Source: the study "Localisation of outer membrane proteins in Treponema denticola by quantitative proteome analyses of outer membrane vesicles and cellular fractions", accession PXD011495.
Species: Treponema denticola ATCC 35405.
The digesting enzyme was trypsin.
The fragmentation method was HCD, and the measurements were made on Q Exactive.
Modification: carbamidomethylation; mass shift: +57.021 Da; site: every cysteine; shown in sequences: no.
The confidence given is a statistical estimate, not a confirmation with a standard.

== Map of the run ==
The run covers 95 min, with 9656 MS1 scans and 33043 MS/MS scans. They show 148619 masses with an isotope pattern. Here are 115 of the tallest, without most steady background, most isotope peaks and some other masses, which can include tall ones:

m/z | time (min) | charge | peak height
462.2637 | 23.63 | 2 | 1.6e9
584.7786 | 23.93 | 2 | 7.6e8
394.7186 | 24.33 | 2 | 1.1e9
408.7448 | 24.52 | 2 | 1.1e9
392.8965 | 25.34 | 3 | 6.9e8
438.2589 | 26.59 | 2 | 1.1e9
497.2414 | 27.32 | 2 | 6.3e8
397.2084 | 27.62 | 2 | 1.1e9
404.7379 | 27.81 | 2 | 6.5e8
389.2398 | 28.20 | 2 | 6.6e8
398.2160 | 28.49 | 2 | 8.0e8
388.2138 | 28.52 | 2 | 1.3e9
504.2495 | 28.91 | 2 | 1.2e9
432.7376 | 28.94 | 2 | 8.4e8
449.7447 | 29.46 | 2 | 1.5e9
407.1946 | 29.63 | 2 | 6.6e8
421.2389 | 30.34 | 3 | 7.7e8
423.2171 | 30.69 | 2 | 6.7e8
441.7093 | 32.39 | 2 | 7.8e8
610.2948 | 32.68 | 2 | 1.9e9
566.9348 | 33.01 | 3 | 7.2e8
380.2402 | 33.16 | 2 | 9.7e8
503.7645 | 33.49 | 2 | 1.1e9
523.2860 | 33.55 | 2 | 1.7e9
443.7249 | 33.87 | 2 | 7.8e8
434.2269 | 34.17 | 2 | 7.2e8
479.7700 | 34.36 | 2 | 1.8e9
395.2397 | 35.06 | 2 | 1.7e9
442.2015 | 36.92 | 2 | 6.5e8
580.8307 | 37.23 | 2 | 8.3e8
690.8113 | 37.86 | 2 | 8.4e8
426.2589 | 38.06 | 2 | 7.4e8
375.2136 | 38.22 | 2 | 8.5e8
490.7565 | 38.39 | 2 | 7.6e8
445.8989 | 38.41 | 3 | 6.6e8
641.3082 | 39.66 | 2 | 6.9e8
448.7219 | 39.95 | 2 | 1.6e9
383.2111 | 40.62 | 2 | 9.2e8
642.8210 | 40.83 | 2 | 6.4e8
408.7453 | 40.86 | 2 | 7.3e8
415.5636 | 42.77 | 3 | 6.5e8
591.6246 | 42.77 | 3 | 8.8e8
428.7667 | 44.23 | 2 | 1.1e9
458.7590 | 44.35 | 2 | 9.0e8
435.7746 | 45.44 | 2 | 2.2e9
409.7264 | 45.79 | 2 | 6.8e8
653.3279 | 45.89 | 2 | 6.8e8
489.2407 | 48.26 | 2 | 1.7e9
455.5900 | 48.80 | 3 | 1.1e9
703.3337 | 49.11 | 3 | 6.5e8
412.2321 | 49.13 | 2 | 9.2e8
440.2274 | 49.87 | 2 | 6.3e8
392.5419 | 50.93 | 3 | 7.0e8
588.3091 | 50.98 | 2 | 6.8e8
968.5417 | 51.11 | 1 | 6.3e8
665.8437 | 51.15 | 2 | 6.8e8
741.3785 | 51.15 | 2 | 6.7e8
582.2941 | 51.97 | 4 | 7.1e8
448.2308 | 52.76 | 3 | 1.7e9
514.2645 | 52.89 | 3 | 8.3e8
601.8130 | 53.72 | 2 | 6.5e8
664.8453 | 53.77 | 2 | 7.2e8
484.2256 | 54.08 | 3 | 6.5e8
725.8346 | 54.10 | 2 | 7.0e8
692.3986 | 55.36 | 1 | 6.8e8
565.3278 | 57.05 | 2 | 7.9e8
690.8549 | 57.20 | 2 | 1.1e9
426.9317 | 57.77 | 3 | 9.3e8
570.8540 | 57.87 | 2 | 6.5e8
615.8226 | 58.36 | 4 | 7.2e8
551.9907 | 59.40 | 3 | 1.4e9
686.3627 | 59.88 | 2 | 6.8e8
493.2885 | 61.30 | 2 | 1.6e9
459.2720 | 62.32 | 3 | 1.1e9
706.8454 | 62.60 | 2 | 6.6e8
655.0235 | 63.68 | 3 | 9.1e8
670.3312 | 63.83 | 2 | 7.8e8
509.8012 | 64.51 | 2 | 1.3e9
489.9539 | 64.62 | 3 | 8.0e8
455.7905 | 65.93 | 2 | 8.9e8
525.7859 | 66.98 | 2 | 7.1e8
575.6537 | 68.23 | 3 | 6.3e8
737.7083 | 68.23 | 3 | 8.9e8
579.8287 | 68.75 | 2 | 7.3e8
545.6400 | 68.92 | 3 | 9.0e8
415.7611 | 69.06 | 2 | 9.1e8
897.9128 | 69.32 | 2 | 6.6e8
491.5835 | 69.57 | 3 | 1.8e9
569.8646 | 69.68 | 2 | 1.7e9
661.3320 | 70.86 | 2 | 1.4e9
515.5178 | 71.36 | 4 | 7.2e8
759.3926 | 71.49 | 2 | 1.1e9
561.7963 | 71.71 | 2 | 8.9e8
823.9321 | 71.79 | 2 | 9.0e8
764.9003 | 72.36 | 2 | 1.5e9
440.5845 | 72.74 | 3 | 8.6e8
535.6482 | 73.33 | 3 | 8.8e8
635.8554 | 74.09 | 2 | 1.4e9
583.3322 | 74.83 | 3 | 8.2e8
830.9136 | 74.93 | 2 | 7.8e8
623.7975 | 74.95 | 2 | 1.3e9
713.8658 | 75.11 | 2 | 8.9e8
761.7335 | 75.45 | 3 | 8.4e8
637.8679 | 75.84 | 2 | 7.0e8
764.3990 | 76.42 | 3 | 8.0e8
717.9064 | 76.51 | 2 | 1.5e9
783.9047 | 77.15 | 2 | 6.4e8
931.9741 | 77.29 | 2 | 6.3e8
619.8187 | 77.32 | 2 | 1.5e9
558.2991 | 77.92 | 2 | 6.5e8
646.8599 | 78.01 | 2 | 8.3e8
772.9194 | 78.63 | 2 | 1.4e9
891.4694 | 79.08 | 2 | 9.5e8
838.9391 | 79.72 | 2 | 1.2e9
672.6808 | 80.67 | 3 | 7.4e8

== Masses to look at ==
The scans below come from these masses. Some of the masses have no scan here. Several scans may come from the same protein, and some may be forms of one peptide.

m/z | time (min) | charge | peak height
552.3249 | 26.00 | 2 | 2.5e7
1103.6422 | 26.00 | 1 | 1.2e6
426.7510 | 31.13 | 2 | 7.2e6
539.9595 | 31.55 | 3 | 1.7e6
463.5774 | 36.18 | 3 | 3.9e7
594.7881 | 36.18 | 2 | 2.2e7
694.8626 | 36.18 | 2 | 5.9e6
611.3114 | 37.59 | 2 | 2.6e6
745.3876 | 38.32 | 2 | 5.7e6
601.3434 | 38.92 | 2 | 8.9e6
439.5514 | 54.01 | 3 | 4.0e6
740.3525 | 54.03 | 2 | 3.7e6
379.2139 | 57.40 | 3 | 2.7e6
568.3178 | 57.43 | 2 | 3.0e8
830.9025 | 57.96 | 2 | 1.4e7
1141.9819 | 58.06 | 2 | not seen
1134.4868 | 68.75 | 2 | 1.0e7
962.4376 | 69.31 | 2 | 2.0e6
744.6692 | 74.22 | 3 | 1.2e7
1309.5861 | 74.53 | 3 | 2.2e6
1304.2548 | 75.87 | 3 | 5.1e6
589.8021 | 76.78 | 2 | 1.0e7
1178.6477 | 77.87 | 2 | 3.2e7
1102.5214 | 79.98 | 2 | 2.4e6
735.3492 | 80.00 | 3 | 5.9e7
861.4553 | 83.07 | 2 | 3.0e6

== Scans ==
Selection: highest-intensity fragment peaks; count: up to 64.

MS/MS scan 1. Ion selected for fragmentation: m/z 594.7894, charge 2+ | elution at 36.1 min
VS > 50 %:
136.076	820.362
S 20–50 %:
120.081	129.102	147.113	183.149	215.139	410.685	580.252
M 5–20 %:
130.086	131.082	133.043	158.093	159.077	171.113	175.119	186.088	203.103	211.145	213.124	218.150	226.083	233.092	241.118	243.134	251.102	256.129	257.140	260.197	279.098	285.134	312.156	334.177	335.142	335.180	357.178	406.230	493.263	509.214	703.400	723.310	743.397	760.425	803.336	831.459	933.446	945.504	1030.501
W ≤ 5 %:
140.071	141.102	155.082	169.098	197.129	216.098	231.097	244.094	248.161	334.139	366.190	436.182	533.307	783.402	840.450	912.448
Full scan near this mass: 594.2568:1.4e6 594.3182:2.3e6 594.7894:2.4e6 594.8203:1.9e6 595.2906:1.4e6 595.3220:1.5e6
Match: no peptide assigned
A peptide near this m/z would explain some peaks: LENAGPLSGTTK (2+, m/z 594.32): y1 147.113, b2 243.134, y2 248.161, b3 357.178, y4 406.230, y5 493.263, y7 703.400, y8 760.425, y9 831.459, y10 945.504

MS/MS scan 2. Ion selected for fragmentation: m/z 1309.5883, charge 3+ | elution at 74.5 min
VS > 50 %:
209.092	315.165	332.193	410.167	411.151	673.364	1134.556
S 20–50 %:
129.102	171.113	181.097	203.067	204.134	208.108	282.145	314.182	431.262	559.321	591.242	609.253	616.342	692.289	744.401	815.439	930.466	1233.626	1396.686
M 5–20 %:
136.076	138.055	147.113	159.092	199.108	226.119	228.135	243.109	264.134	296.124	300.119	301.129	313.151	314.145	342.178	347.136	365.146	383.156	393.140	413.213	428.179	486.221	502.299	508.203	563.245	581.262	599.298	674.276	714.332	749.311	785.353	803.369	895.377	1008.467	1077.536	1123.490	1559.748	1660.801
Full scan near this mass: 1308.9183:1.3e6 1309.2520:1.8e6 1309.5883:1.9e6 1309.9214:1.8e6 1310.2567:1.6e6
Match: QPSDPTTGEIDMTSM[+15.9949]NWNDKTYYVGFDAAGGGAVQGK isolated at M+2
How sure: 0.50
Lower-ranked matches: QPSDPTTGEIDM[+15.9949]TSMNWNDKTYYVGFDAAGGGAVQGK isolated at M+2 0.35; QPSDPTTGEIDMTSMNW[+15.9949]NDKTYYVGFDAAGGGAVQGK isolated at M+2 0.10
The site of the modification is ambiguous.
Protein: Galactose/glucose-binding lipoprotein (mglB, Q73KK1)
Assigned peaks (top candidate): {"147.113": "y1 +K", "204.134": "y2 +G", "332.193": "y3 +Q", "431.262": "y4 +V", "502.299": "y5 +A", "559.321": "y6 +G", "616.342": "y7 +G", "673.364": "y8 +G", "744.401": "y9 +A", "815.439": "y10 +A", "930.466": "y11 +D", "1077.536": "y12 +F", "1134.556": "y13 +G", "1233.626": "y14 +V", "1396.686": "y15 +Y", "1559.748": "y16 +Y", "1660.801": "y17 +T", "226.119": "b2 +QP", "313.151": "b3 +S", "428.179": "b4 +D", "129.102": "y1-H2O", "314.182": "y3-H2O", "315.165": "y3-NH3", "208.108": "b2-H2O", "209.092": "b2-NH3", "296.124": "b3-NH3", "410.167": "b4-H2O", "411.151": "b4-NH3", "508.203": "b5-NH3", "609.253": "b6-NH3", "895.377": "b9-H2O", "1008.467": "b10-H2O", "1123.490": "b11-H2O", "171.113": "internal AV", "181.097": "internal PT-H2O", "199.108": "internal PT", "203.067": "internal SD", "228.135": "internal VQ", "243.109": "internal AGGG", "300.119": "internal PSD", "301.129": "internal NW", "486.221": "internal PTTGE", "136.076": "Imm-Y", "159.092": "Imm-W"}

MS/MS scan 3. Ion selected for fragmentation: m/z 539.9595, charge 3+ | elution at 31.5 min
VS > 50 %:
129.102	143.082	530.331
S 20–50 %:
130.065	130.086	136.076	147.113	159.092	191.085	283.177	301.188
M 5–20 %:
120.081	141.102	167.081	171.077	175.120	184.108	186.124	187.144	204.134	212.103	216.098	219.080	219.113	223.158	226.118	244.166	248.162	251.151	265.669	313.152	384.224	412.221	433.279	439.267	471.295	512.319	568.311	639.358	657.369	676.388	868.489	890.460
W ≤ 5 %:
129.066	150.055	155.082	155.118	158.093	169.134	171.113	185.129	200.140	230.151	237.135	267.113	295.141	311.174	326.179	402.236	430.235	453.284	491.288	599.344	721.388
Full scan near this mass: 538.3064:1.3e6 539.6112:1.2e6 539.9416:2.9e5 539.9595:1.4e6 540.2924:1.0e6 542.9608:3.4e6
Match: KALGTWAGSTDPGKTK
How sure: 0.99
Protein: Galactose/glucose-binding lipoprotein (mglB, Q73KK1)
Assigned peaks: {"147.113": "y1 +K", "248.162": "y2 +T", "433.279": "y4 +GK", "530.331": "y5 +P", "265.669": "y5²⁺", "890.460": "y9", "200.140": "b2 +KA", "471.295": "b5 +LGT", "657.369": "b6 +W", "129.102": "y1-H2O", "130.086": "y1-NH3", "230.151": "y2-H2O", "512.319": "y5-H2O", "453.284": "b5-H2O", "639.358": "b6-H2O", "216.098": "internal AGS", "283.177": "internal PGK", "384.224": "internal PGKT", "159.092": "Imm-W"}

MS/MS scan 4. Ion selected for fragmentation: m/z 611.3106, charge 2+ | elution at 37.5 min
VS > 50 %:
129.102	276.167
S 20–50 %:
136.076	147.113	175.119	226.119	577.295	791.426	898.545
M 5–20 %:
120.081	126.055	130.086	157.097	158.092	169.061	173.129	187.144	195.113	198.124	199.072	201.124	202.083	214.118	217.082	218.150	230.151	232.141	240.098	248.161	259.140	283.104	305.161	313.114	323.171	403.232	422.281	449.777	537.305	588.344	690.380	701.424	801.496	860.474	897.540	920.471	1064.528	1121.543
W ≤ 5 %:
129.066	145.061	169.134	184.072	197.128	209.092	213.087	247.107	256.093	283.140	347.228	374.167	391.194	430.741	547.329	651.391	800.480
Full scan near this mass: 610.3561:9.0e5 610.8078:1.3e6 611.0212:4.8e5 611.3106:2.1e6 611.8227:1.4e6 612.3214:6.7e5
Match: VGGSETISVDTR isolated at M+1
How sure: 0.99
Protein: Sigma-54 dependent transcriptional regulator/response regulator (TDE_1969, Q73L96)
Assigned peaks: {"175.119": "y1 +R", "276.167": "y2 +T", "391.194": "y3 +D", "577.295": "y5 +SV", "690.380": "y6 +I", "791.426": "y7 +T", "920.471": "y8 +E", "1064.528": "y10 +GS", "1121.543": "y11 +G", "157.097": "b2 +VG", "214.118": "b3 +G", "158.092": "y1-NH3", "259.140": "y2-NH3", "374.167": "y3-NH3", "283.140": "b4-H2O", "129.102": "a2", "145.061": "internal GS", "173.129": "internal IS-CO", "184.072": "internal GGS-H2O", "199.072": "internal SE-H2O", "201.124": "internal IS", "202.083": "internal GGS", "217.082": "internal SE"}

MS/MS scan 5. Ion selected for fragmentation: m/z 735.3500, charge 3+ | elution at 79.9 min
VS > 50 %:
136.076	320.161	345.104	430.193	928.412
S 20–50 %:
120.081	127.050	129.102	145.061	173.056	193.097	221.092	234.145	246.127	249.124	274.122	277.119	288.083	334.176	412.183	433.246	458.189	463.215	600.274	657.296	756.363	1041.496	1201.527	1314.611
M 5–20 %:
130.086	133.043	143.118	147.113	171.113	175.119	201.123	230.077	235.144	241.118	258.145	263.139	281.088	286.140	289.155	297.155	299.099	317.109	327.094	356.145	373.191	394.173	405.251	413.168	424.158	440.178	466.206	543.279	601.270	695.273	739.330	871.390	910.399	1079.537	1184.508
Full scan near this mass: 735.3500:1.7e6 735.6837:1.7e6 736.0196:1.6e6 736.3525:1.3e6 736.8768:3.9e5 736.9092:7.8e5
Match: N[+0.9840]GDGIIGYVLCIGDVGHNDSK
How sure: 0.98
Protein: Galactose/glucose-binding lipoprotein (mglB, Q73KK1)
Assigned peaks: {"147.113": "y1 +K", "234.145": "y2 +S", "463.215": "y4 +ND", "600.274": "y5 +H", "657.296": "y6 +G", "756.363": "y7 +V", "871.390": "y8 +D", "928.412": "y9 +G", "1041.496": "y10 +I", "1201.527": "y11 +C", "601.270": "y11²⁺", "1314.611": "y12 +L", "173.056": "b2 +N[+0.9840]G", "288.083": "b3 +D", "345.104": "b4 +G", "458.189": "b5 +I", "129.102": "y1-H2O", "130.086": "y1-NH3", "910.399": "y9-H2O", "1184.508": "y11-NH3", "327.094": "b4-H2O", "440.178": "b5-H2O", "145.061": "a2", "317.109": "a4", "430.193": "a5", "143.118": "internal GI-CO", "171.113": "internal GI", "193.097": "internal GY-CO", "221.092": "internal GY", "230.077": "internal ND", "235.144": "internal YV-CO", "246.127": "internal LC-CO", "263.139": "internal YV", "274.122": "internal LC", "286.140": "internal DGI", "320.161": "internal GYV", "334.176": "internal IGY", "373.191": "internal VLC", "424.158": "internal GHND", "433.246": "internal IGYV", "133.043": "Imm-C(cam)", "136.076": "Imm-Y"}

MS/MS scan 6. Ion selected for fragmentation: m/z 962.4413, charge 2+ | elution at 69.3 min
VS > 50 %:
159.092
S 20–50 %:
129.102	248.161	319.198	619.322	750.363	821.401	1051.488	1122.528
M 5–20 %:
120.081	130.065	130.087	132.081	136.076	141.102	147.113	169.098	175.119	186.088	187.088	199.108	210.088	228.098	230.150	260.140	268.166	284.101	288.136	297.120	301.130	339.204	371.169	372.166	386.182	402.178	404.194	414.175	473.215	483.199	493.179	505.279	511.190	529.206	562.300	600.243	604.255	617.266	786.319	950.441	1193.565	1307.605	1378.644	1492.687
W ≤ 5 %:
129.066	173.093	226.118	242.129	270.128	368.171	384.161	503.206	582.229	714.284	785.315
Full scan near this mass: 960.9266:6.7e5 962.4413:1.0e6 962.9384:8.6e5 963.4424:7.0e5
Match: GSTWNANAATEAMGGWATK
How sure: 0.99
Protein: Galactose/glucose-binding lipoprotein (mglB, Q73KK1)
Assigned peaks: {"147.113": "y1 +K", "248.161": "y2 +T", "319.198": "y3 +A", "505.279": "y4 +W", "562.300": "y5 +G", "619.322": "y6 +G", "750.363": "y7 +M", "821.401": "y8 +A", "950.441": "y9 +E", "1051.488": "y10 +T", "1122.528": "y11 +A", "1193.565": "y12 +A", "1307.605": "y13 +N", "1378.644": "y14 +A", "1492.687": "y15 +N", "617.266": "b6", "129.102": "y1-H2O", "130.087": "y1-NH3", "230.150": "y2-H2O", "228.098": "b3-H2O", "414.175": "b4-H2O", "529.206": "b5-NH3", "600.243": "b6-NH3", "714.284": "b7-NH3", "173.093": "internal AT", "186.088": "internal NA", "260.140": "internal TW-CO", "288.136": "internal TW", "301.130": "internal WN", "371.169": "internal NANA", "372.166": "internal WNA", "402.178": "internal TWN", "473.215": "internal TWNA", "159.092": "Imm-W"}

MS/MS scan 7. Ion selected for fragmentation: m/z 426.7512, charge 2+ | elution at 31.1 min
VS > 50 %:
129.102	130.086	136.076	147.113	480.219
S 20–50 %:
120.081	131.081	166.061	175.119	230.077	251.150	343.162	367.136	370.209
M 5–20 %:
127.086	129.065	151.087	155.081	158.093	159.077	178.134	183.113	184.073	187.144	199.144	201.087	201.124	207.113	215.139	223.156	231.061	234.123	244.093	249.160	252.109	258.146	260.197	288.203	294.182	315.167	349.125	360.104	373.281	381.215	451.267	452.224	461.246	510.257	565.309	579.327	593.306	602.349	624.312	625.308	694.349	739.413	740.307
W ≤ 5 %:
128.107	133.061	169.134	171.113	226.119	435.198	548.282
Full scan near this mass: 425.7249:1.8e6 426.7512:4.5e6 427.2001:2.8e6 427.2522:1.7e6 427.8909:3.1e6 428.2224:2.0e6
Match: IHNDLLK
How sure: 0.98
Protein: Uncharacterized protein (TDE_1786, Q73LS6)
Assigned peaks: {"147.113": "y1 +K", "260.197": "y2 +L", "373.281": "y3 +L", "602.349": "y5 +ND", "739.413": "y6 +H", "370.209": "y6²⁺", "251.150": "b2 +IH", "480.219": "b4 +ND", "593.306": "b5 +L", "129.102": "y1-H2O", "130.086": "y1-NH3", "223.156": "a2", "452.224": "a4", "565.309": "a5", "343.162": "internal NDL", "367.136": "internal HND"}

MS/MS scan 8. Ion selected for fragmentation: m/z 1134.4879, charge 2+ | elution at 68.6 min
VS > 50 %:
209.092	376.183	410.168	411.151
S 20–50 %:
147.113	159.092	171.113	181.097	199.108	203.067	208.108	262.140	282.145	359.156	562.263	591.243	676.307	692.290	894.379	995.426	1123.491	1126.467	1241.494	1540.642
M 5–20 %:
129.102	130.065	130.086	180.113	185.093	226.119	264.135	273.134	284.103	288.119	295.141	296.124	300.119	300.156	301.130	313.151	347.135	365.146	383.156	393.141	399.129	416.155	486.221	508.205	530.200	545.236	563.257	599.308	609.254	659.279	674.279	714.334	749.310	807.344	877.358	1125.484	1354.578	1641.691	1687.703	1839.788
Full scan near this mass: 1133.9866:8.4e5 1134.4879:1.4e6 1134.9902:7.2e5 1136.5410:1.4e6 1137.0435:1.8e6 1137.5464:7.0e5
Match: QPSDPTTGEIDMTSMNWNDK isolated at M+1
How sure: 0.99
Protein: Galactose/glucose-binding lipoprotein (mglB, Q73KK1)
Assigned peaks: {"147.113": "y1 +K", "262.140": "y2 +D", "376.183": "y3 +N", "562.263": "y4 +W", "676.307": "y5 +N", "807.344": "y6 +M", "894.379": "y7 +S", "995.426": "y8 +T", "1126.467": "y9 +M", "1241.494": "y10 +D", "1354.578": "y11 +I", "1540.642": "y13 +GE", "1641.691": "y14 +T", "1839.788": "y16 +PT", "226.119": "b2 +QP", "313.151": "b3 +S", "129.102": "y1-H2O", "130.086": "y1-NH3", "359.156": "y3-NH3", "545.236": "y4-NH3", "659.279": "y5-NH3", "877.358": "y7-NH3", "208.108": "b2-H2O", "209.092": "b2-NH3", "295.141": "b3-H2O", "296.124": "b3-NH3", "410.168": "b4-H2O", "411.151": "b4-NH3", "508.205": "b5-NH3", "609.254": "b6-NH3", "1123.491": "b11-H2O", "1687.703": "b16-H2O", "171.113": "internal PT-CO", "181.097": "internal PT-H2O", "185.093": "internal PS", "199.108": "internal PT", "203.067": "internal SD", "273.134": "internal NW-CO", "282.145": "internal PTT-H2O", "288.119": "internal TGE", "300.119": "internal PSD", "300.156": "internal PTT", "301.130": "internal NW", "416.155": "internal WND", "486.221": "internal PTTGE", "530.200": "internal NWND", "599.308": "internal PTTGEI", "159.092": "Imm-W"}

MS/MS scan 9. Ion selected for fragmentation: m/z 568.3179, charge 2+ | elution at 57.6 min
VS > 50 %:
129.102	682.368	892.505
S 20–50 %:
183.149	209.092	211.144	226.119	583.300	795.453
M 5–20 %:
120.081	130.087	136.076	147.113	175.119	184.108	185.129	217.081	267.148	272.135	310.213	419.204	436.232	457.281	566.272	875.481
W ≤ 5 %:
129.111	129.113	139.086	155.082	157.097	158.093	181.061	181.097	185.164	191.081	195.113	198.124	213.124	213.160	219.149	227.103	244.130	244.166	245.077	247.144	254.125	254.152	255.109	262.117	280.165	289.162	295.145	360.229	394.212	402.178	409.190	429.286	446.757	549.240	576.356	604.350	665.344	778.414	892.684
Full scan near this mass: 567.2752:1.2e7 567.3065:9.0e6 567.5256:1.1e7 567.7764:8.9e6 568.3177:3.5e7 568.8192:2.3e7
Match: DKPLVFFNR
How sure: 0.99
Protein: Galactose/glucose-binding lipoprotein (mglB, Q73KK1)
Assigned peaks: {"175.119": "y1 +R", "289.162": "y2 +N", "436.232": "y3 +F", "583.300": "y4 +F", "682.368": "y5 +V", "795.453": "y6 +L", "892.505": "y7 +P", "446.757": "y7²⁺", "244.130": "b2 +DK", "158.093": "y1-NH3", "272.135": "y2-NH3", "419.204": "y3-NH3", "566.272": "y4-NH3", "665.344": "y5-NH3", "875.481": "y7-NH3", "226.119": "b2-H2O", "227.103": "b2-NH3", "183.149": "internal PL-CO", "185.164": "internal LV-CO", "211.144": "internal PL", "213.160": "internal LV", "219.149": "internal VF-CO", "247.144": "internal VF", "262.117": "internal FN", "267.148": "internal FF-CO", "295.145": "internal FF", "310.213": "internal PLV", "360.229": "internal LVF", "394.212": "internal VFF", "409.190": "internal FFN", "457.281": "internal PLVF", "604.350": "internal PLVFF", "120.081": "Imm-F", "129.113": "Imm-R"}

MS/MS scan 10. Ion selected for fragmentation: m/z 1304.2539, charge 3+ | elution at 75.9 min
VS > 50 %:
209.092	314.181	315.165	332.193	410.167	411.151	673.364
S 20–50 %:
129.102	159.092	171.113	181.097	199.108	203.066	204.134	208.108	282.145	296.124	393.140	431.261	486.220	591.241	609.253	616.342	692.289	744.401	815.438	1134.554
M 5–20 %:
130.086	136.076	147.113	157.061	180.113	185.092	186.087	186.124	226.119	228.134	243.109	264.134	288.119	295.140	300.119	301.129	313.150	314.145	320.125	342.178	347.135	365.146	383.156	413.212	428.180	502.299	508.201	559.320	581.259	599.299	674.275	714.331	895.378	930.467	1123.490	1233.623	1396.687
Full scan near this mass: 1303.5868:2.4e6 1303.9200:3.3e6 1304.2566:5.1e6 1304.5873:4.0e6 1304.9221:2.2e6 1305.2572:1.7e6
Match: QPSDPTTGEIDMTSMNWNDKTYYVGFDAAGGGAVQGK isolated at M+2
How sure: 0.80
Protein: Galactose/glucose-binding lipoprotein (mglB, Q73KK1), if the peptide is right
Assigned peaks: {"147.113": "y1 +K", "204.134": "y2 +G", "332.193": "y3 +Q", "431.261": "y4 +V", "502.299": "y5 +A", "559.320": "y6 +G", "616.342": "y7 +G", "673.364": "y8 +G", "744.401": "y9 +A", "815.438": "y10 +A", "930.467": "y11 +D", "1134.554": "y13 +GF", "1233.623": "y14 +V", "1396.687": "y15 +Y", "226.119": "b2 +QP", "313.150": "b3 +S", "428.180": "b4 +D", "129.102": "y1-H2O", "130.086": "y1-NH3", "186.124": "y2-H2O", "314.181": "y3-H2O", "315.165": "y3-NH3", "208.108": "b2-H2O", "209.092": "b2-NH3", "295.140": "b3-H2O", "296.124": "b3-NH3", "410.167": "b4-H2O", "411.151": "b4-NH3", "508.201": "b5-NH3", "609.253": "b6-NH3", "895.378": "b9-H2O", "1123.490": "b11-H2O", "171.113": "internal AV", "181.097": "internal PT-H2O", "185.092": "internal PS", "186.087": "internal QG", "199.108": "internal PT", "203.066": "internal SD", "228.134": "internal VQ", "243.109": "internal AGGG", "288.119": "internal TGE", "300.119": "internal PSD", "301.129": "internal NW", "320.125": "internal GFD", "486.220": "internal PTTGE", "136.076": "Imm-Y", "159.092": "Imm-W"}

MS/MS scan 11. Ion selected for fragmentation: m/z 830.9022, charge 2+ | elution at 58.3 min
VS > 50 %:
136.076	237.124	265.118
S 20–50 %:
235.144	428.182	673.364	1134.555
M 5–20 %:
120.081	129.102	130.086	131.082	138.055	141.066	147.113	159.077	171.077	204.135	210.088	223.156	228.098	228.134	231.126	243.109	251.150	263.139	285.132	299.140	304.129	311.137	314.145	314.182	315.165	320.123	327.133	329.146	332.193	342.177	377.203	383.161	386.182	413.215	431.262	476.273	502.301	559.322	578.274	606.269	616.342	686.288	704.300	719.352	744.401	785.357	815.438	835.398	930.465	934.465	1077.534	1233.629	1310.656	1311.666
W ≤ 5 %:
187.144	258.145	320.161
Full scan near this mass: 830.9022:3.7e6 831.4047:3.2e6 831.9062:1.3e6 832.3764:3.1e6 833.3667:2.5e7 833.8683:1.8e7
Match: TYYVGFDAAGGGAVQGK
How sure: 0.99
Protein: Galactose/glucose-binding lipoprotein (mglB, Q73KK1)
Assigned peaks: {"147.113": "y1 +K", "204.135": "y2 +G", "332.193": "y3 +Q", "431.262": "y4 +V", "502.301": "y5 +A", "559.322": "y6 +G", "616.342": "y7 +G", "673.364": "y8 +G", "744.401": "y9 +A", "815.438": "y10 +A", "930.465": "y11 +D", "1077.534": "y12 +F", "1134.555": "y13 +G", "1233.629": "y14 +V", "265.118": "b2 +TY", "428.182": "b3 +Y", "129.102": "y1-H2O", "130.086": "y1-NH3", "314.182": "y3-H2O", "315.165": "y3-NH3", "237.124": "a2", "228.134": "internal VQ", "235.144": "internal YV-CO", "243.109": "internal AGGG", "263.139": "internal YV", "299.140": "internal YY-CO", "320.123": "internal GFD", "320.161": "internal YVG", "327.133": "internal YY", "120.081": "Imm-F", "136.076": "Imm-Y"}

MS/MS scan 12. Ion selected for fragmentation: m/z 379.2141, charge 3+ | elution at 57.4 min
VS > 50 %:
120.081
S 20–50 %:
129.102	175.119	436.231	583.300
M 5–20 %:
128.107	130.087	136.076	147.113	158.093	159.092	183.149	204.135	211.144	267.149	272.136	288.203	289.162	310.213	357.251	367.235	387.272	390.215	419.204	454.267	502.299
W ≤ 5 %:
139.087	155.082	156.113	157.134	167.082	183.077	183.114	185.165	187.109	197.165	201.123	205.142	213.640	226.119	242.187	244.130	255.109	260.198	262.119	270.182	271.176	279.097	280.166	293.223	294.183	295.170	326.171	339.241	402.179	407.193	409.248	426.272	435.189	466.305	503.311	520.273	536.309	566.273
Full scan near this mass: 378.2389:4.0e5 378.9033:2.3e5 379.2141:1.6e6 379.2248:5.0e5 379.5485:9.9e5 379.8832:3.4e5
The same neutral mass as scan 9, in a different charge state and at about the same time. The peaks in common include scan 9's b2, y1, y2, y3 and y4.
Match: DKPLVFFNR
How sure: 0.98
Protein: Galactose/glucose-binding lipoprotein (mglB, Q73KK1)
Assigned peaks: {"175.119": "y1 +R", "289.162": "y2 +N", "436.231": "y3 +F", "583.300": "y4 +F", "244.130": "b2 +DK", "454.267": "b4 +PL", "158.093": "y1-NH3", "272.136": "y2-NH3", "419.204": "y3-NH3", "566.273": "y4-NH3", "226.119": "b2-H2O", "536.309": "b5-NH3", "426.272": "a4", "183.149": "internal PL-CO", "211.144": "internal PL", "262.119": "internal FN", "310.213": "internal PLV", "339.241": "internal KPL", "120.081": "Imm-F"}

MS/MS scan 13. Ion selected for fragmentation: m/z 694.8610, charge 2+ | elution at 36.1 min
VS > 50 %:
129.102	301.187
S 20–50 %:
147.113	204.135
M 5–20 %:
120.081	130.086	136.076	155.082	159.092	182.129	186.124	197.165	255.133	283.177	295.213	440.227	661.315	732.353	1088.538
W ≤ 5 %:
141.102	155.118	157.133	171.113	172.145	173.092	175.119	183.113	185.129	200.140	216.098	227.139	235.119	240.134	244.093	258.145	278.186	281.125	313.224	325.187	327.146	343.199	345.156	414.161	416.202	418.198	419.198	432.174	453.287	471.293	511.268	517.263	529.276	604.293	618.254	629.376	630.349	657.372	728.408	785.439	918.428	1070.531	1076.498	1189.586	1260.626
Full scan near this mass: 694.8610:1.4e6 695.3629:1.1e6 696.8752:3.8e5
Against scan 3, the neutral mass is about 229.15 Da lighter. Recurring here: scan 3's b2, b5, b6 and y1. Shifted by that mass: that scan's y4 to 204.135 (y2 here), y5 to 301.187 (y3 here), y9 to 661.315 (y7 here).
Match: KALGTWAGSTDPGK
How sure: 0.99
Protein: Galactose/glucose-binding lipoprotein (mglB, Q73KK1)
Assigned peaks: {"147.113": "y1 +K", "204.135": "y2 +G", "301.187": "y3 +P", "517.263": "y5 +TD", "604.293": "y6 +S", "661.315": "y7 +G", "732.353": "y8 +A", "918.428": "y9 +W", "1076.498": "y11 +GT", "1189.586": "y12 +L", "1260.626": "y13 +A", "200.140": "b2 +KA", "313.224": "b3 +L", "471.293": "b5 +GT", "657.372": "b6 +W", "728.408": "b7 +A", "1088.538": "b11", "129.102": "y1-H2O", "130.086": "y1-NH3", "186.124": "y2-H2O", "283.177": "y3-H2O", "182.129": "b2-H2O", "183.113": "b2-NH3", "295.213": "b3-H2O", "453.287": "b5-H2O", "1070.531": "b11-H2O", "172.145": "a2", "629.376": "a6", "155.082": "internal PG", "157.133": "internal AL-CO", "171.113": "internal LG", "185.129": "internal AL", "216.098": "internal AGS", "327.146": "internal GTW-H2O", "343.199": "internal ALGT", "345.156": "internal GTW", "159.092": "Imm-W"}

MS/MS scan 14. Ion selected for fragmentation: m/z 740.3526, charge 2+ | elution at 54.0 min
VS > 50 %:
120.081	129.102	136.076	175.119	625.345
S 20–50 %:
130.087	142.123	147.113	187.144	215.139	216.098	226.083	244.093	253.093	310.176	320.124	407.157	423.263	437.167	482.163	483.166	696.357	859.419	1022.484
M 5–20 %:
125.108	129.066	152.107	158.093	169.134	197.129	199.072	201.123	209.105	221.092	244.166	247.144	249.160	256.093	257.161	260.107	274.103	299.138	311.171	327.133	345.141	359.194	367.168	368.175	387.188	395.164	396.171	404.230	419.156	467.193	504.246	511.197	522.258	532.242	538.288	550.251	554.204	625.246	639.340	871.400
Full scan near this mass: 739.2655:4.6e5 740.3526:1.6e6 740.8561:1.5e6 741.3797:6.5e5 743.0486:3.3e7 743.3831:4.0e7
Match: LTNEYYGTDLYK
How sure: 0.99
Protein: Uncharacterized protein (TDE_1786, Q73LS6)
Assigned peaks: {"147.113": "y1 +K", "310.176": "y2 +Y", "423.263": "y3 +L", "538.288": "y4 +D", "639.340": "y5 +T", "696.357": "y6 +G", "859.419": "y7 +Y", "1022.484": "y8 +Y", "215.139": "b2 +LT", "129.102": "y1-H2O", "130.087": "y1-NH3", "197.129": "b2-H2O", "311.171": "b3-H2O", "187.144": "a2", "256.093": "internal GTD-H2O", "274.103": "internal GTD", "327.133": "internal TNE-H2O", "345.141": "internal TNE", "387.188": "internal GTDL", "407.157": "internal NEY", "437.167": "internal YGTD", "136.076": "Imm-Y"}

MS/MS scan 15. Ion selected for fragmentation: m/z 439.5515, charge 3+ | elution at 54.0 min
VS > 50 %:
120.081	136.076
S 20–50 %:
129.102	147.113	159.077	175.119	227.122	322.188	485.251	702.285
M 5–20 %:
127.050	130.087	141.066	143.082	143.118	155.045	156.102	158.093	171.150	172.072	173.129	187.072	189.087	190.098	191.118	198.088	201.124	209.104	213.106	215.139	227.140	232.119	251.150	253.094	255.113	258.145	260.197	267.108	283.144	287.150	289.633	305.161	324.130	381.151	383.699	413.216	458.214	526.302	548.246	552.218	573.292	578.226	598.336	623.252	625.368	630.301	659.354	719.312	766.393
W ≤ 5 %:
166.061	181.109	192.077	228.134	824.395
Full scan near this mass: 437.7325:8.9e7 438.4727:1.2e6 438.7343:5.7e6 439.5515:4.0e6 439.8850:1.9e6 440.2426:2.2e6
Match: GNFREDLYFR
How sure: 0.99
Protein: Sigma-54 dependent transcriptional regulator/response regulator (TDE_1969, Q73L96)
Assigned peaks: {"175.119": "y1 +R", "322.188": "y2 +F", "485.251": "y3 +Y", "598.336": "y4 +L", "573.292": "y8²⁺", "172.072": "b2 +GN", "719.312": "b6", "158.093": "y1-NH3", "305.161": "y2-NH3", "824.395": "y6-H2O", "155.045": "b2-NH3", "458.214": "b4-NH3", "702.285": "b6-NH3", "548.246": "internal FRED", "120.081": "Imm-F", "136.076": "Imm-Y"}

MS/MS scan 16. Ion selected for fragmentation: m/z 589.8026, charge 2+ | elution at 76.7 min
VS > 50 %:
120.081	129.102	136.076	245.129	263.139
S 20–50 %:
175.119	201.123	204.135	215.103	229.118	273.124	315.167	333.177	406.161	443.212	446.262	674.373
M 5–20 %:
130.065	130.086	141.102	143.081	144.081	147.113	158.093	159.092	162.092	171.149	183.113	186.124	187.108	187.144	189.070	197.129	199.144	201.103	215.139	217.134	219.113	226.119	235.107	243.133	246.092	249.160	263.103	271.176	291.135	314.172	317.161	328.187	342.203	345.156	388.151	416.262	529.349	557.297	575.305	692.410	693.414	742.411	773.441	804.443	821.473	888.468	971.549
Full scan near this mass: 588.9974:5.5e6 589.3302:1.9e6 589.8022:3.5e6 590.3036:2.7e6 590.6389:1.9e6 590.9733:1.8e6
Match: [+42.0106]-TFDVVELEGK
How sure: 0.90
Protein: Galactose/glucose-binding lipoprotein (mglB, Q73KK1)
Assigned peaks: {"147.113": "y1 +K", "204.135": "y2 +G", "333.177": "y3 +E", "446.262": "y4 +L", "575.305": "y5 +E", "674.373": "y6 +V", "773.441": "y7 +V", "888.468": "y8 +D", "291.135": "b2 +[+42.0106]-TF", "406.161": "b3 +D", "129.102": "y1-H2O", "130.086": "y1-NH3", "186.124": "y2-H2O", "187.108": "y2-NH3", "315.167": "y3-H2O", "557.297": "y5-H2O", "273.124": "b2-H2O", "388.151": "b3-H2O", "263.139": "a2", "171.149": "internal VV-CO", "199.144": "internal VV", "201.123": "internal VE-CO", "215.103": "internal DV", "215.139": "internal EL-CO", "229.118": "internal VE", "235.107": "internal FD-CO", "243.133": "internal EL", "263.103": "internal FD", "314.172": "internal DVV", "328.187": "internal VVE", "342.203": "internal VEL", "443.212": "internal DVVE", "120.081": "Imm-F"}

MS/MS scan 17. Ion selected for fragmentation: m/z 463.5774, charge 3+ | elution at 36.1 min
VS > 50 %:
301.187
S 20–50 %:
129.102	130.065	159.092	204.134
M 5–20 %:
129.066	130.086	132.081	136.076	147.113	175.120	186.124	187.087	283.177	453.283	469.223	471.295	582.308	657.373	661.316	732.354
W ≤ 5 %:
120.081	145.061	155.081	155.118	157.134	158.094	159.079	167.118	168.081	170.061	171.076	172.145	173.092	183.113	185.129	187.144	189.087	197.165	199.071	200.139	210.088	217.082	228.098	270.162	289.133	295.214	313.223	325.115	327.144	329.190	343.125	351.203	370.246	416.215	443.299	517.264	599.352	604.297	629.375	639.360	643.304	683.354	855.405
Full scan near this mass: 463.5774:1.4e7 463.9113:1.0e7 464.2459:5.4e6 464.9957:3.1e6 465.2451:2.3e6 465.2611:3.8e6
The same neutral mass as scan 13, in a different charge state and at about the same time. The peaks in common include that scan's b6, y1, y2, y3, y5, y6, y7 and y8.
Match: KALGTWAGSTDPGK
How sure: 0.99
Protein: Galactose/glucose-binding lipoprotein (mglB, Q73KK1)
Assigned peaks: {"147.113": "y1 +K", "204.134": "y2 +G", "301.187": "y3 +P", "416.215": "y4 +D", "517.264": "y5 +T", "604.297": "y6 +S", "661.316": "y7 +G", "732.354": "y8 +A", "200.139": "b2 +KA", "313.223": "b3 +L", "370.246": "b4 +G", "471.295": "b5 +T", "657.373": "b6 +W", "329.190": "b6²⁺", "129.102": "y1-H2O", "130.086": "y1-NH3", "186.124": "y2-H2O", "283.177": "y3-H2O", "643.304": "y7-H2O", "183.113": "b2-NH3", "295.214": "b3-H2O", "453.283": "b5-H2O", "639.360": "b6-H2O", "172.145": "a2", "443.299": "a5", "629.375": "a6", "129.066": "internal AG", "145.061": "internal GS", "155.081": "internal PG", "157.134": "internal AL-CO", "171.076": "internal ST-H2O", "185.129": "internal AL", "189.087": "internal ST", "199.071": "internal TD-H2O", "217.082": "internal TD", "159.092": "Imm-W"}

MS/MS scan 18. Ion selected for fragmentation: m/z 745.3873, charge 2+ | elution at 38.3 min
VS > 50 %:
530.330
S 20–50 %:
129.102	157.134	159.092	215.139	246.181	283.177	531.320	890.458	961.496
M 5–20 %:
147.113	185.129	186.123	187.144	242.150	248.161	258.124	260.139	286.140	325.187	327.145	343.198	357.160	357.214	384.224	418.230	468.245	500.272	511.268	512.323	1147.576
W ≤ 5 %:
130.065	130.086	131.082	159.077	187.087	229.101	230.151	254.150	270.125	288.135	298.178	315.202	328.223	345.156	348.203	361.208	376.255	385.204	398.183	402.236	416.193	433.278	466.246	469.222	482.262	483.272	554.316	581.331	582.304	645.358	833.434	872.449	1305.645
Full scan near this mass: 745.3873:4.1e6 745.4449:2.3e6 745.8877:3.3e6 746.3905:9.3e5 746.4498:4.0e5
Relative to scan 3, this peptide measures about 128.10 Da lighter. The peaks in common include that scan's y1, y2, y4, y5 and y9. Shifted by that mass: scan 3's b5 to 343.198 (b4 here).
Match: ALGTWAGSTDPGKTK
How sure: 0.99
Protein: Galactose/glucose-binding lipoprotein (mglB, Q73KK1)
Assigned peaks: {"147.113": "y1 +K", "248.161": "y2 +T", "376.255": "y3 +K", "433.278": "y4 +G", "530.330": "y5 +P", "645.358": "y6 +D", "833.434": "y8 +ST", "890.458": "y9 +G", "961.496": "y10 +A", "1147.576": "y11 +W", "1305.645": "y13 +GT", "185.129": "b2 +AL", "242.150": "b3 +G", "343.198": "b4 +T", "129.102": "y1-H2O", "130.086": "y1-NH3", "230.151": "y2-H2O", "512.323": "y5-H2O", "872.449": "y9-H2O", "325.187": "b4-H2O", "511.268": "b5-H2O", "582.304": "b6-H2O", "157.134": "a2", "315.202": "a4", "131.082": "internal GT-CO", "159.077": "internal GT", "186.123": "internal GK", "258.124": "internal WA", "260.139": "internal TW-CO", "270.125": "internal TW-H2O", "283.177": "internal PGK", "288.135": "internal TW", "327.145": "internal GTW-H2O", "345.156": "internal GTW", "384.224": "internal PGKT", "416.193": "internal GTWA", "159.092": "Imm-W"}

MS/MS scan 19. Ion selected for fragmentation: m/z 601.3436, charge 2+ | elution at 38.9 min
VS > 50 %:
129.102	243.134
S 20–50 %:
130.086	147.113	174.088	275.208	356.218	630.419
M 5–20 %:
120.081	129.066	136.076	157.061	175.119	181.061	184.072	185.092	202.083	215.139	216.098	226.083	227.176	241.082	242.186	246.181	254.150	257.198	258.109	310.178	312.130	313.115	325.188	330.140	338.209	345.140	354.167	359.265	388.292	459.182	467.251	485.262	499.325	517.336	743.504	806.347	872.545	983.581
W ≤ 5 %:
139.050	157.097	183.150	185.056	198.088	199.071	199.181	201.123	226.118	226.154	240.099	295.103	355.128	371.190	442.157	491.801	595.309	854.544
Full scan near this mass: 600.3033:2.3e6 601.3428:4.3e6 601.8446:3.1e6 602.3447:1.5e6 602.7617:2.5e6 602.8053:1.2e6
Match: NSQEILELKK
How sure: 0.99
Protein: Uncharacterized protein (TDE_1786, Q73LS6)
Assigned peaks: {"147.113": "y1 +K", "275.208": "y2 +K", "388.292": "y3 +L", "517.336": "y4 +E", "630.419": "y5 +L", "743.504": "y6 +I", "872.545": "y7 +E", "202.083": "b2 +NS", "330.140": "b3 +Q", "459.182": "b4 +E", "129.102": "y1-H2O", "130.086": "y1-NH3", "257.198": "y2-H2O", "499.325": "y4-H2O", "983.581": "y8-NH3", "491.801": "y8-H2O²⁺", "184.072": "b2-H2O", "185.056": "b2-NH3", "312.130": "b3-H2O", "313.115": "b3-NH3", "442.157": "b4-NH3", "174.088": "a2", "338.209": "internal EIL-H2O", "345.140": "internal SQE", "356.218": "internal EIL", "371.190": "internal QEI", "485.262": "internal EILE"}

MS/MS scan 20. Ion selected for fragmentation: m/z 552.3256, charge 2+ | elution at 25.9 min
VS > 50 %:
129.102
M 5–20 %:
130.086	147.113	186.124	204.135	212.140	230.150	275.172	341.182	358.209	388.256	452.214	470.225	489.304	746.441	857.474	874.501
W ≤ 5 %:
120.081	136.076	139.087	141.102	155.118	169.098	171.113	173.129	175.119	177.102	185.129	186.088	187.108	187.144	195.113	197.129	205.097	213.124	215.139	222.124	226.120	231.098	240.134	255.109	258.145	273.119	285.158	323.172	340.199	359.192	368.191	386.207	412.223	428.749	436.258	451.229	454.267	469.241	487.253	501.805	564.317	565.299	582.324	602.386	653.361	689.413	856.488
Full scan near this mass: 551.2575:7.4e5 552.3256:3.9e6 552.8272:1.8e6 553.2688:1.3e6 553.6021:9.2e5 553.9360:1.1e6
Match: TKQGSITIAGK
How sure: 0.99
Protein: Galactose/glucose-binding lipoprotein (mglB, Q73KK1)
Assigned peaks: {"147.113": "y1 +K", "204.135": "y2 +G", "275.172": "y3 +A", "388.256": "y4 +I", "489.304": "y5 +T", "602.386": "y6 +I", "746.441": "y8 +GS", "874.501": "y9 +Q", "501.805": "y10²⁺ +K", "230.150": "b2 +TK", "358.209": "b3 +Q", "129.102": "y1-H2O", "130.086": "y1-NH3", "186.124": "y2-H2O", "187.108": "y2-NH3", "258.145": "y3-NH3", "856.488": "y9-H2O", "857.474": "y9-NH3", "428.749": "y9-H2O²⁺", "212.140": "b2-H2O", "213.124": "b2-NH3", "340.199": "b3-H2O", "341.182": "b3-NH3", "255.109": "internal QGS-H2O", "273.119": "internal QGS", "359.192": "internal GSIT", "386.207": "internal QGSI"}

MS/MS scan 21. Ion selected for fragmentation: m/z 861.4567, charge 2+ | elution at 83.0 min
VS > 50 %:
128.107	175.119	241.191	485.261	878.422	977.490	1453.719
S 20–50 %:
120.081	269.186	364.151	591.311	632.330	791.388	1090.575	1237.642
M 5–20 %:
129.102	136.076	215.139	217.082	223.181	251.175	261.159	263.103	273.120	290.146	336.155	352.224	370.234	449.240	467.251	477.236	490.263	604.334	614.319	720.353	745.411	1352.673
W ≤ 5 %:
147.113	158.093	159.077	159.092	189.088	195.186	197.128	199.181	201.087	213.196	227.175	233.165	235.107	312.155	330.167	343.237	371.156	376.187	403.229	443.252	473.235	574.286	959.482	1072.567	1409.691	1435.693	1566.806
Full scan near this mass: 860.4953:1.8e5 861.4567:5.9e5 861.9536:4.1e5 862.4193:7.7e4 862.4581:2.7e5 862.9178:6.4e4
Match: [+42.0106]-LITDFLVSAETSLDR
How sure: 0.80
Protein: Galactose/glucose-binding lipoprotein (mglB, Q73KK1), if the peptide is right
Assigned peaks: {"175.119": "y1 +R", "290.146": "y2 +D", "403.229": "y3 +L", "490.263": "y4 +S", "591.311": "y5 +T", "720.353": "y6 +E", "791.388": "y7 +A", "878.422": "y8 +S", "977.490": "y9 +V", "1090.575": "y10 +L", "1237.642": "y11 +F", "1352.673": "y12 +D", "1453.719": "y13 +T", "1566.806": "y14 +I", "269.186": "b2 +[+42.0106]-LI", "370.234": "b3 +T", "485.261": "b4 +D", "632.330": "b5 +F", "745.411": "b6 +L", "158.093": "y1-NH3", "273.120": "y2-NH3", "473.235": "y4-NH3", "574.286": "y5-NH3", "959.482": "y9-H2O", "1072.567": "y10-H2O", "251.175": "b2-H2O", "352.224": "b3-H2O", "467.251": "b4-H2O", "614.319": "b5-H2O", "128.107": "a1", "241.191": "a2", "604.334": "a5", "159.077": "internal SA", "189.088": "internal TS", "197.128": "internal IT-H2O", "201.087": "internal AE", "215.139": "internal IT", "217.082": "internal TD", "233.165": "internal FL-CO", "235.107": "internal DF-CO", "261.159": "internal FL", "263.103": "internal DF", "312.155": "internal ITD-H2O", "330.167": "internal ITD", "364.151": "internal TDF", "376.187": "internal DFL", "477.236": "internal ITDF", "120.081": "Imm-F"}

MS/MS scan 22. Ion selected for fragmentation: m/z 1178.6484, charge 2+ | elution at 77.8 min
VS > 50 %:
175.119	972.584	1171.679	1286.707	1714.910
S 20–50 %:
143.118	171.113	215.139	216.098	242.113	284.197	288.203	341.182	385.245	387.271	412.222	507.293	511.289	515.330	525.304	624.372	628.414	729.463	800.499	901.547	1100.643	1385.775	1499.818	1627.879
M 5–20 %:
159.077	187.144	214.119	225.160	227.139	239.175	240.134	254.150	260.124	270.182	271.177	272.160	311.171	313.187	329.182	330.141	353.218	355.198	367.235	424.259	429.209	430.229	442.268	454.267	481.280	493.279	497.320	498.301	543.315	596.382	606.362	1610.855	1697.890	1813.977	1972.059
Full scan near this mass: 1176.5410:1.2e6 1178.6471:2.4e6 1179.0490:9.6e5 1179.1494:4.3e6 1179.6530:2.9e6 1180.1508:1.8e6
Match: GLLTGTVSQNVDAQATATLQVLR
How sure: 0.99
Protein: Galactose/glucose-binding lipoprotein (mglB, Q73KK1)
Assigned peaks: {"175.119": "y1 +R", "288.203": "y2 +L", "387.271": "y3 +V", "515.330": "y4 +Q", "628.414": "y5 +L", "729.463": "y6 +T", "800.499": "y7 +A", "901.547": "y8 +T", "972.584": "y9 +A", "1100.643": "y10 +Q", "1171.679": "y11 +A", "1286.707": "y12 +D", "1385.775": "y13 +V", "1499.818": "y14 +N", "1627.879": "y15 +Q", "1714.910": "y16 +S", "1813.977": "y17 +V", "1972.059": "y19 +GT", "171.113": "b2 +GL", "284.197": "b3 +L", "385.245": "b4 +T", "442.268": "b5 +G", "543.315": "b6 +T", "271.177": "y2-NH3", "497.320": "y4-H2O", "498.301": "y4-NH3", "1610.855": "y15-NH3", "1697.890": "y16-NH3", "367.235": "b4-H2O", "424.259": "b5-H2O", "525.304": "b6-H2O", "624.372": "b7-H2O", "143.118": "a2", "159.077": "internal TG", "187.144": "internal LT-CO", "214.119": "internal NV", "215.139": "internal LT", "216.098": "internal SQ", "242.113": "internal TGT-H2O", "254.150": "internal LTG-H2O", "260.124": "internal TGT", "272.160": "internal LTG", "330.141": "internal SQN", "429.209": "internal VSQN"}

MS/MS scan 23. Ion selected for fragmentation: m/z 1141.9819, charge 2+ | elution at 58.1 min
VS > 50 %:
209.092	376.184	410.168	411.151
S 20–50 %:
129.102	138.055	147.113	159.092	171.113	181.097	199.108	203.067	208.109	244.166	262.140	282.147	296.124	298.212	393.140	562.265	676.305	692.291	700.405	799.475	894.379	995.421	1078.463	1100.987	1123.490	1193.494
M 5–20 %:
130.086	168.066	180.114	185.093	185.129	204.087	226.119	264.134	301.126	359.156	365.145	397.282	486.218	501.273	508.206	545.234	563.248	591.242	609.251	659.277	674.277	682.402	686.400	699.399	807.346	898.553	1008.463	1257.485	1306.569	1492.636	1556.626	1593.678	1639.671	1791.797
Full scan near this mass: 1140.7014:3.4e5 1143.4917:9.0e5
Match: QPSDPTTGEIDM[+15.9949]TSMNWNDK
How sure: 0.99
Protein: Galactose/glucose-binding lipoprotein (mglB, Q73KK1)
Assigned peaks: {"147.113": "y1 +K", "262.140": "y2 +D", "376.184": "y3 +N", "562.265": "y4 +W", "676.305": "y5 +N", "807.346": "y6 +M", "894.379": "y7 +S", "995.421": "y8 +T", "1257.485": "y10 +DM[+15.9949]", "1556.626": "y13 +GEI", "226.119": "b2 +QP", "129.102": "y1-H2O", "130.086": "y1-NH3", "359.156": "y3-NH3", "545.234": "y4-NH3", "659.277": "y5-NH3", "1078.463": "y9-CH4SO", "1193.494": "y10-CH4SO", "1306.569": "y11-CH4SO", "1492.636": "y13-CH4SO", "1593.678": "y14-CH4SO", "1639.671": "y14-H2O", "1791.797": "y16-CH4SO", "208.109": "b2-H2O", "209.092": "b2-NH3", "296.124": "b3-NH3", "410.168": "b4-H2O", "411.151": "b4-NH3", "508.206": "b5-NH3", "609.251": "b6-NH3", "1008.463": "b10-H2O", "1123.490": "b11-H2O", "171.113": "internal PT-CO", "181.097": "internal PT-H2O", "185.093": "internal PS", "199.108": "internal PT", "203.067": "internal SD", "486.218": "internal PTTGE", "159.092": "Imm-W"}

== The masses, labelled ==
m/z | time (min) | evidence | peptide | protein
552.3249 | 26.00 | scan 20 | TKQGSITIAGK | mglB
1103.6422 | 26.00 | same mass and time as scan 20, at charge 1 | TKQGSITIAGK | mglB
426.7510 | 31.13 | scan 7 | IHNDLLK | Uncharacterized protein (Q73LS6)
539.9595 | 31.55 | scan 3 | KALGTWAGSTDPGKTK | mglB
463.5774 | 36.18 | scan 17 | KALGTWAGSTDPGK | mglB
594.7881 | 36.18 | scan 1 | unlabelled | -
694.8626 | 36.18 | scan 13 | KALGTWAGSTDPGK | mglB
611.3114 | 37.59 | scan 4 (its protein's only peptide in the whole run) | VGGSETISVDTR isolated at M+1 | Sigma-54 dependent transcriptional regulator/response regulator (Q73L96) (rests on one peptide)
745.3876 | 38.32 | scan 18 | ALGTWAGSTDPGKTK | mglB
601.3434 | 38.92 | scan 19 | NSQEILELKK | Uncharacterized protein (Q73LS6)
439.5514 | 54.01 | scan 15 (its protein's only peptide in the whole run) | GNFREDLYFR | Sigma-54 dependent transcriptional regulator/response regulator (Q73L96) (rests on one peptide)
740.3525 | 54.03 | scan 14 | LTNEYYGTDLYK | Uncharacterized protein (Q73LS6)
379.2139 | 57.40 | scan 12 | DKPLVFFNR | mglB
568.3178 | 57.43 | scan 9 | DKPLVFFNR | mglB
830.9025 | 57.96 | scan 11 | TYYVGFDAAGGGAVQGK | mglB
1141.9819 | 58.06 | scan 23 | QPSDPTTGEIDM[+15.9949]TSMNWNDK | mglB
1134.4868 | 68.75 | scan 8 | QPSDPTTGEIDMTSMNWNDK isolated at M+1 | mglB
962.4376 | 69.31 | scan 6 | GSTWNANAATEAMGGWATK | mglB
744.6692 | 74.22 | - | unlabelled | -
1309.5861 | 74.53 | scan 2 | QPSDPTTGEIDMTSM[+15.9949]NWNDKTYYVGFDAAGGGAVQGK isolated at M+2 (site uncertain) | mglB
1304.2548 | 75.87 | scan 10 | QPSDPTTGEIDMTSMNWNDKTYYVGFDAAGGGAVQGK isolated at M+2 (uncertain) | mglB, if the peptide is right
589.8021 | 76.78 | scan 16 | [+42.0106]-TFDVVELEGK | mglB
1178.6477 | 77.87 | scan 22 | GLLTGTVSQNVDAQATATLQVLR | mglB
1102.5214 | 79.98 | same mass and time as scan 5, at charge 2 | N[+0.9840]GDGIIGYVLCIGDVGHNDSK | mglB
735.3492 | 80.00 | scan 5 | N[+0.9840]GDGIIGYVLCIGDVGHNDSK | mglB
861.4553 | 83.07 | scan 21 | [+42.0106]-LITDFLVSAETSLDR (uncertain) | mglB, if the peptide is right

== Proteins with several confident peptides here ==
- Scans 2, 3, 5, 6, 8, 9, 11, 12, 13, 16, 17, 18, 20, 22 and 23: 12 peptides of Galactose/glucose-binding lipoprotein (mglB, Q73KK1). These scans cover residues 37-82, 98-118, 126-160, 167-185 and 232-254 of its 403 residues. Scans 10 and 21 may belong here too.
- Scans 4 and 15: 2 peptides of Sigma-54 dependent transcriptional regulator/response regulator (TDE_1969, Q73L96). These scans cover residues 267-278 and 294-303 of its 473 residues.
- Scans 7, 14 and 19: 3 peptides of Uncharacterized protein (TDE_1786, Q73LS6). These scans cover residues 22-31, 78-84 and 137-148 of its 347 residues.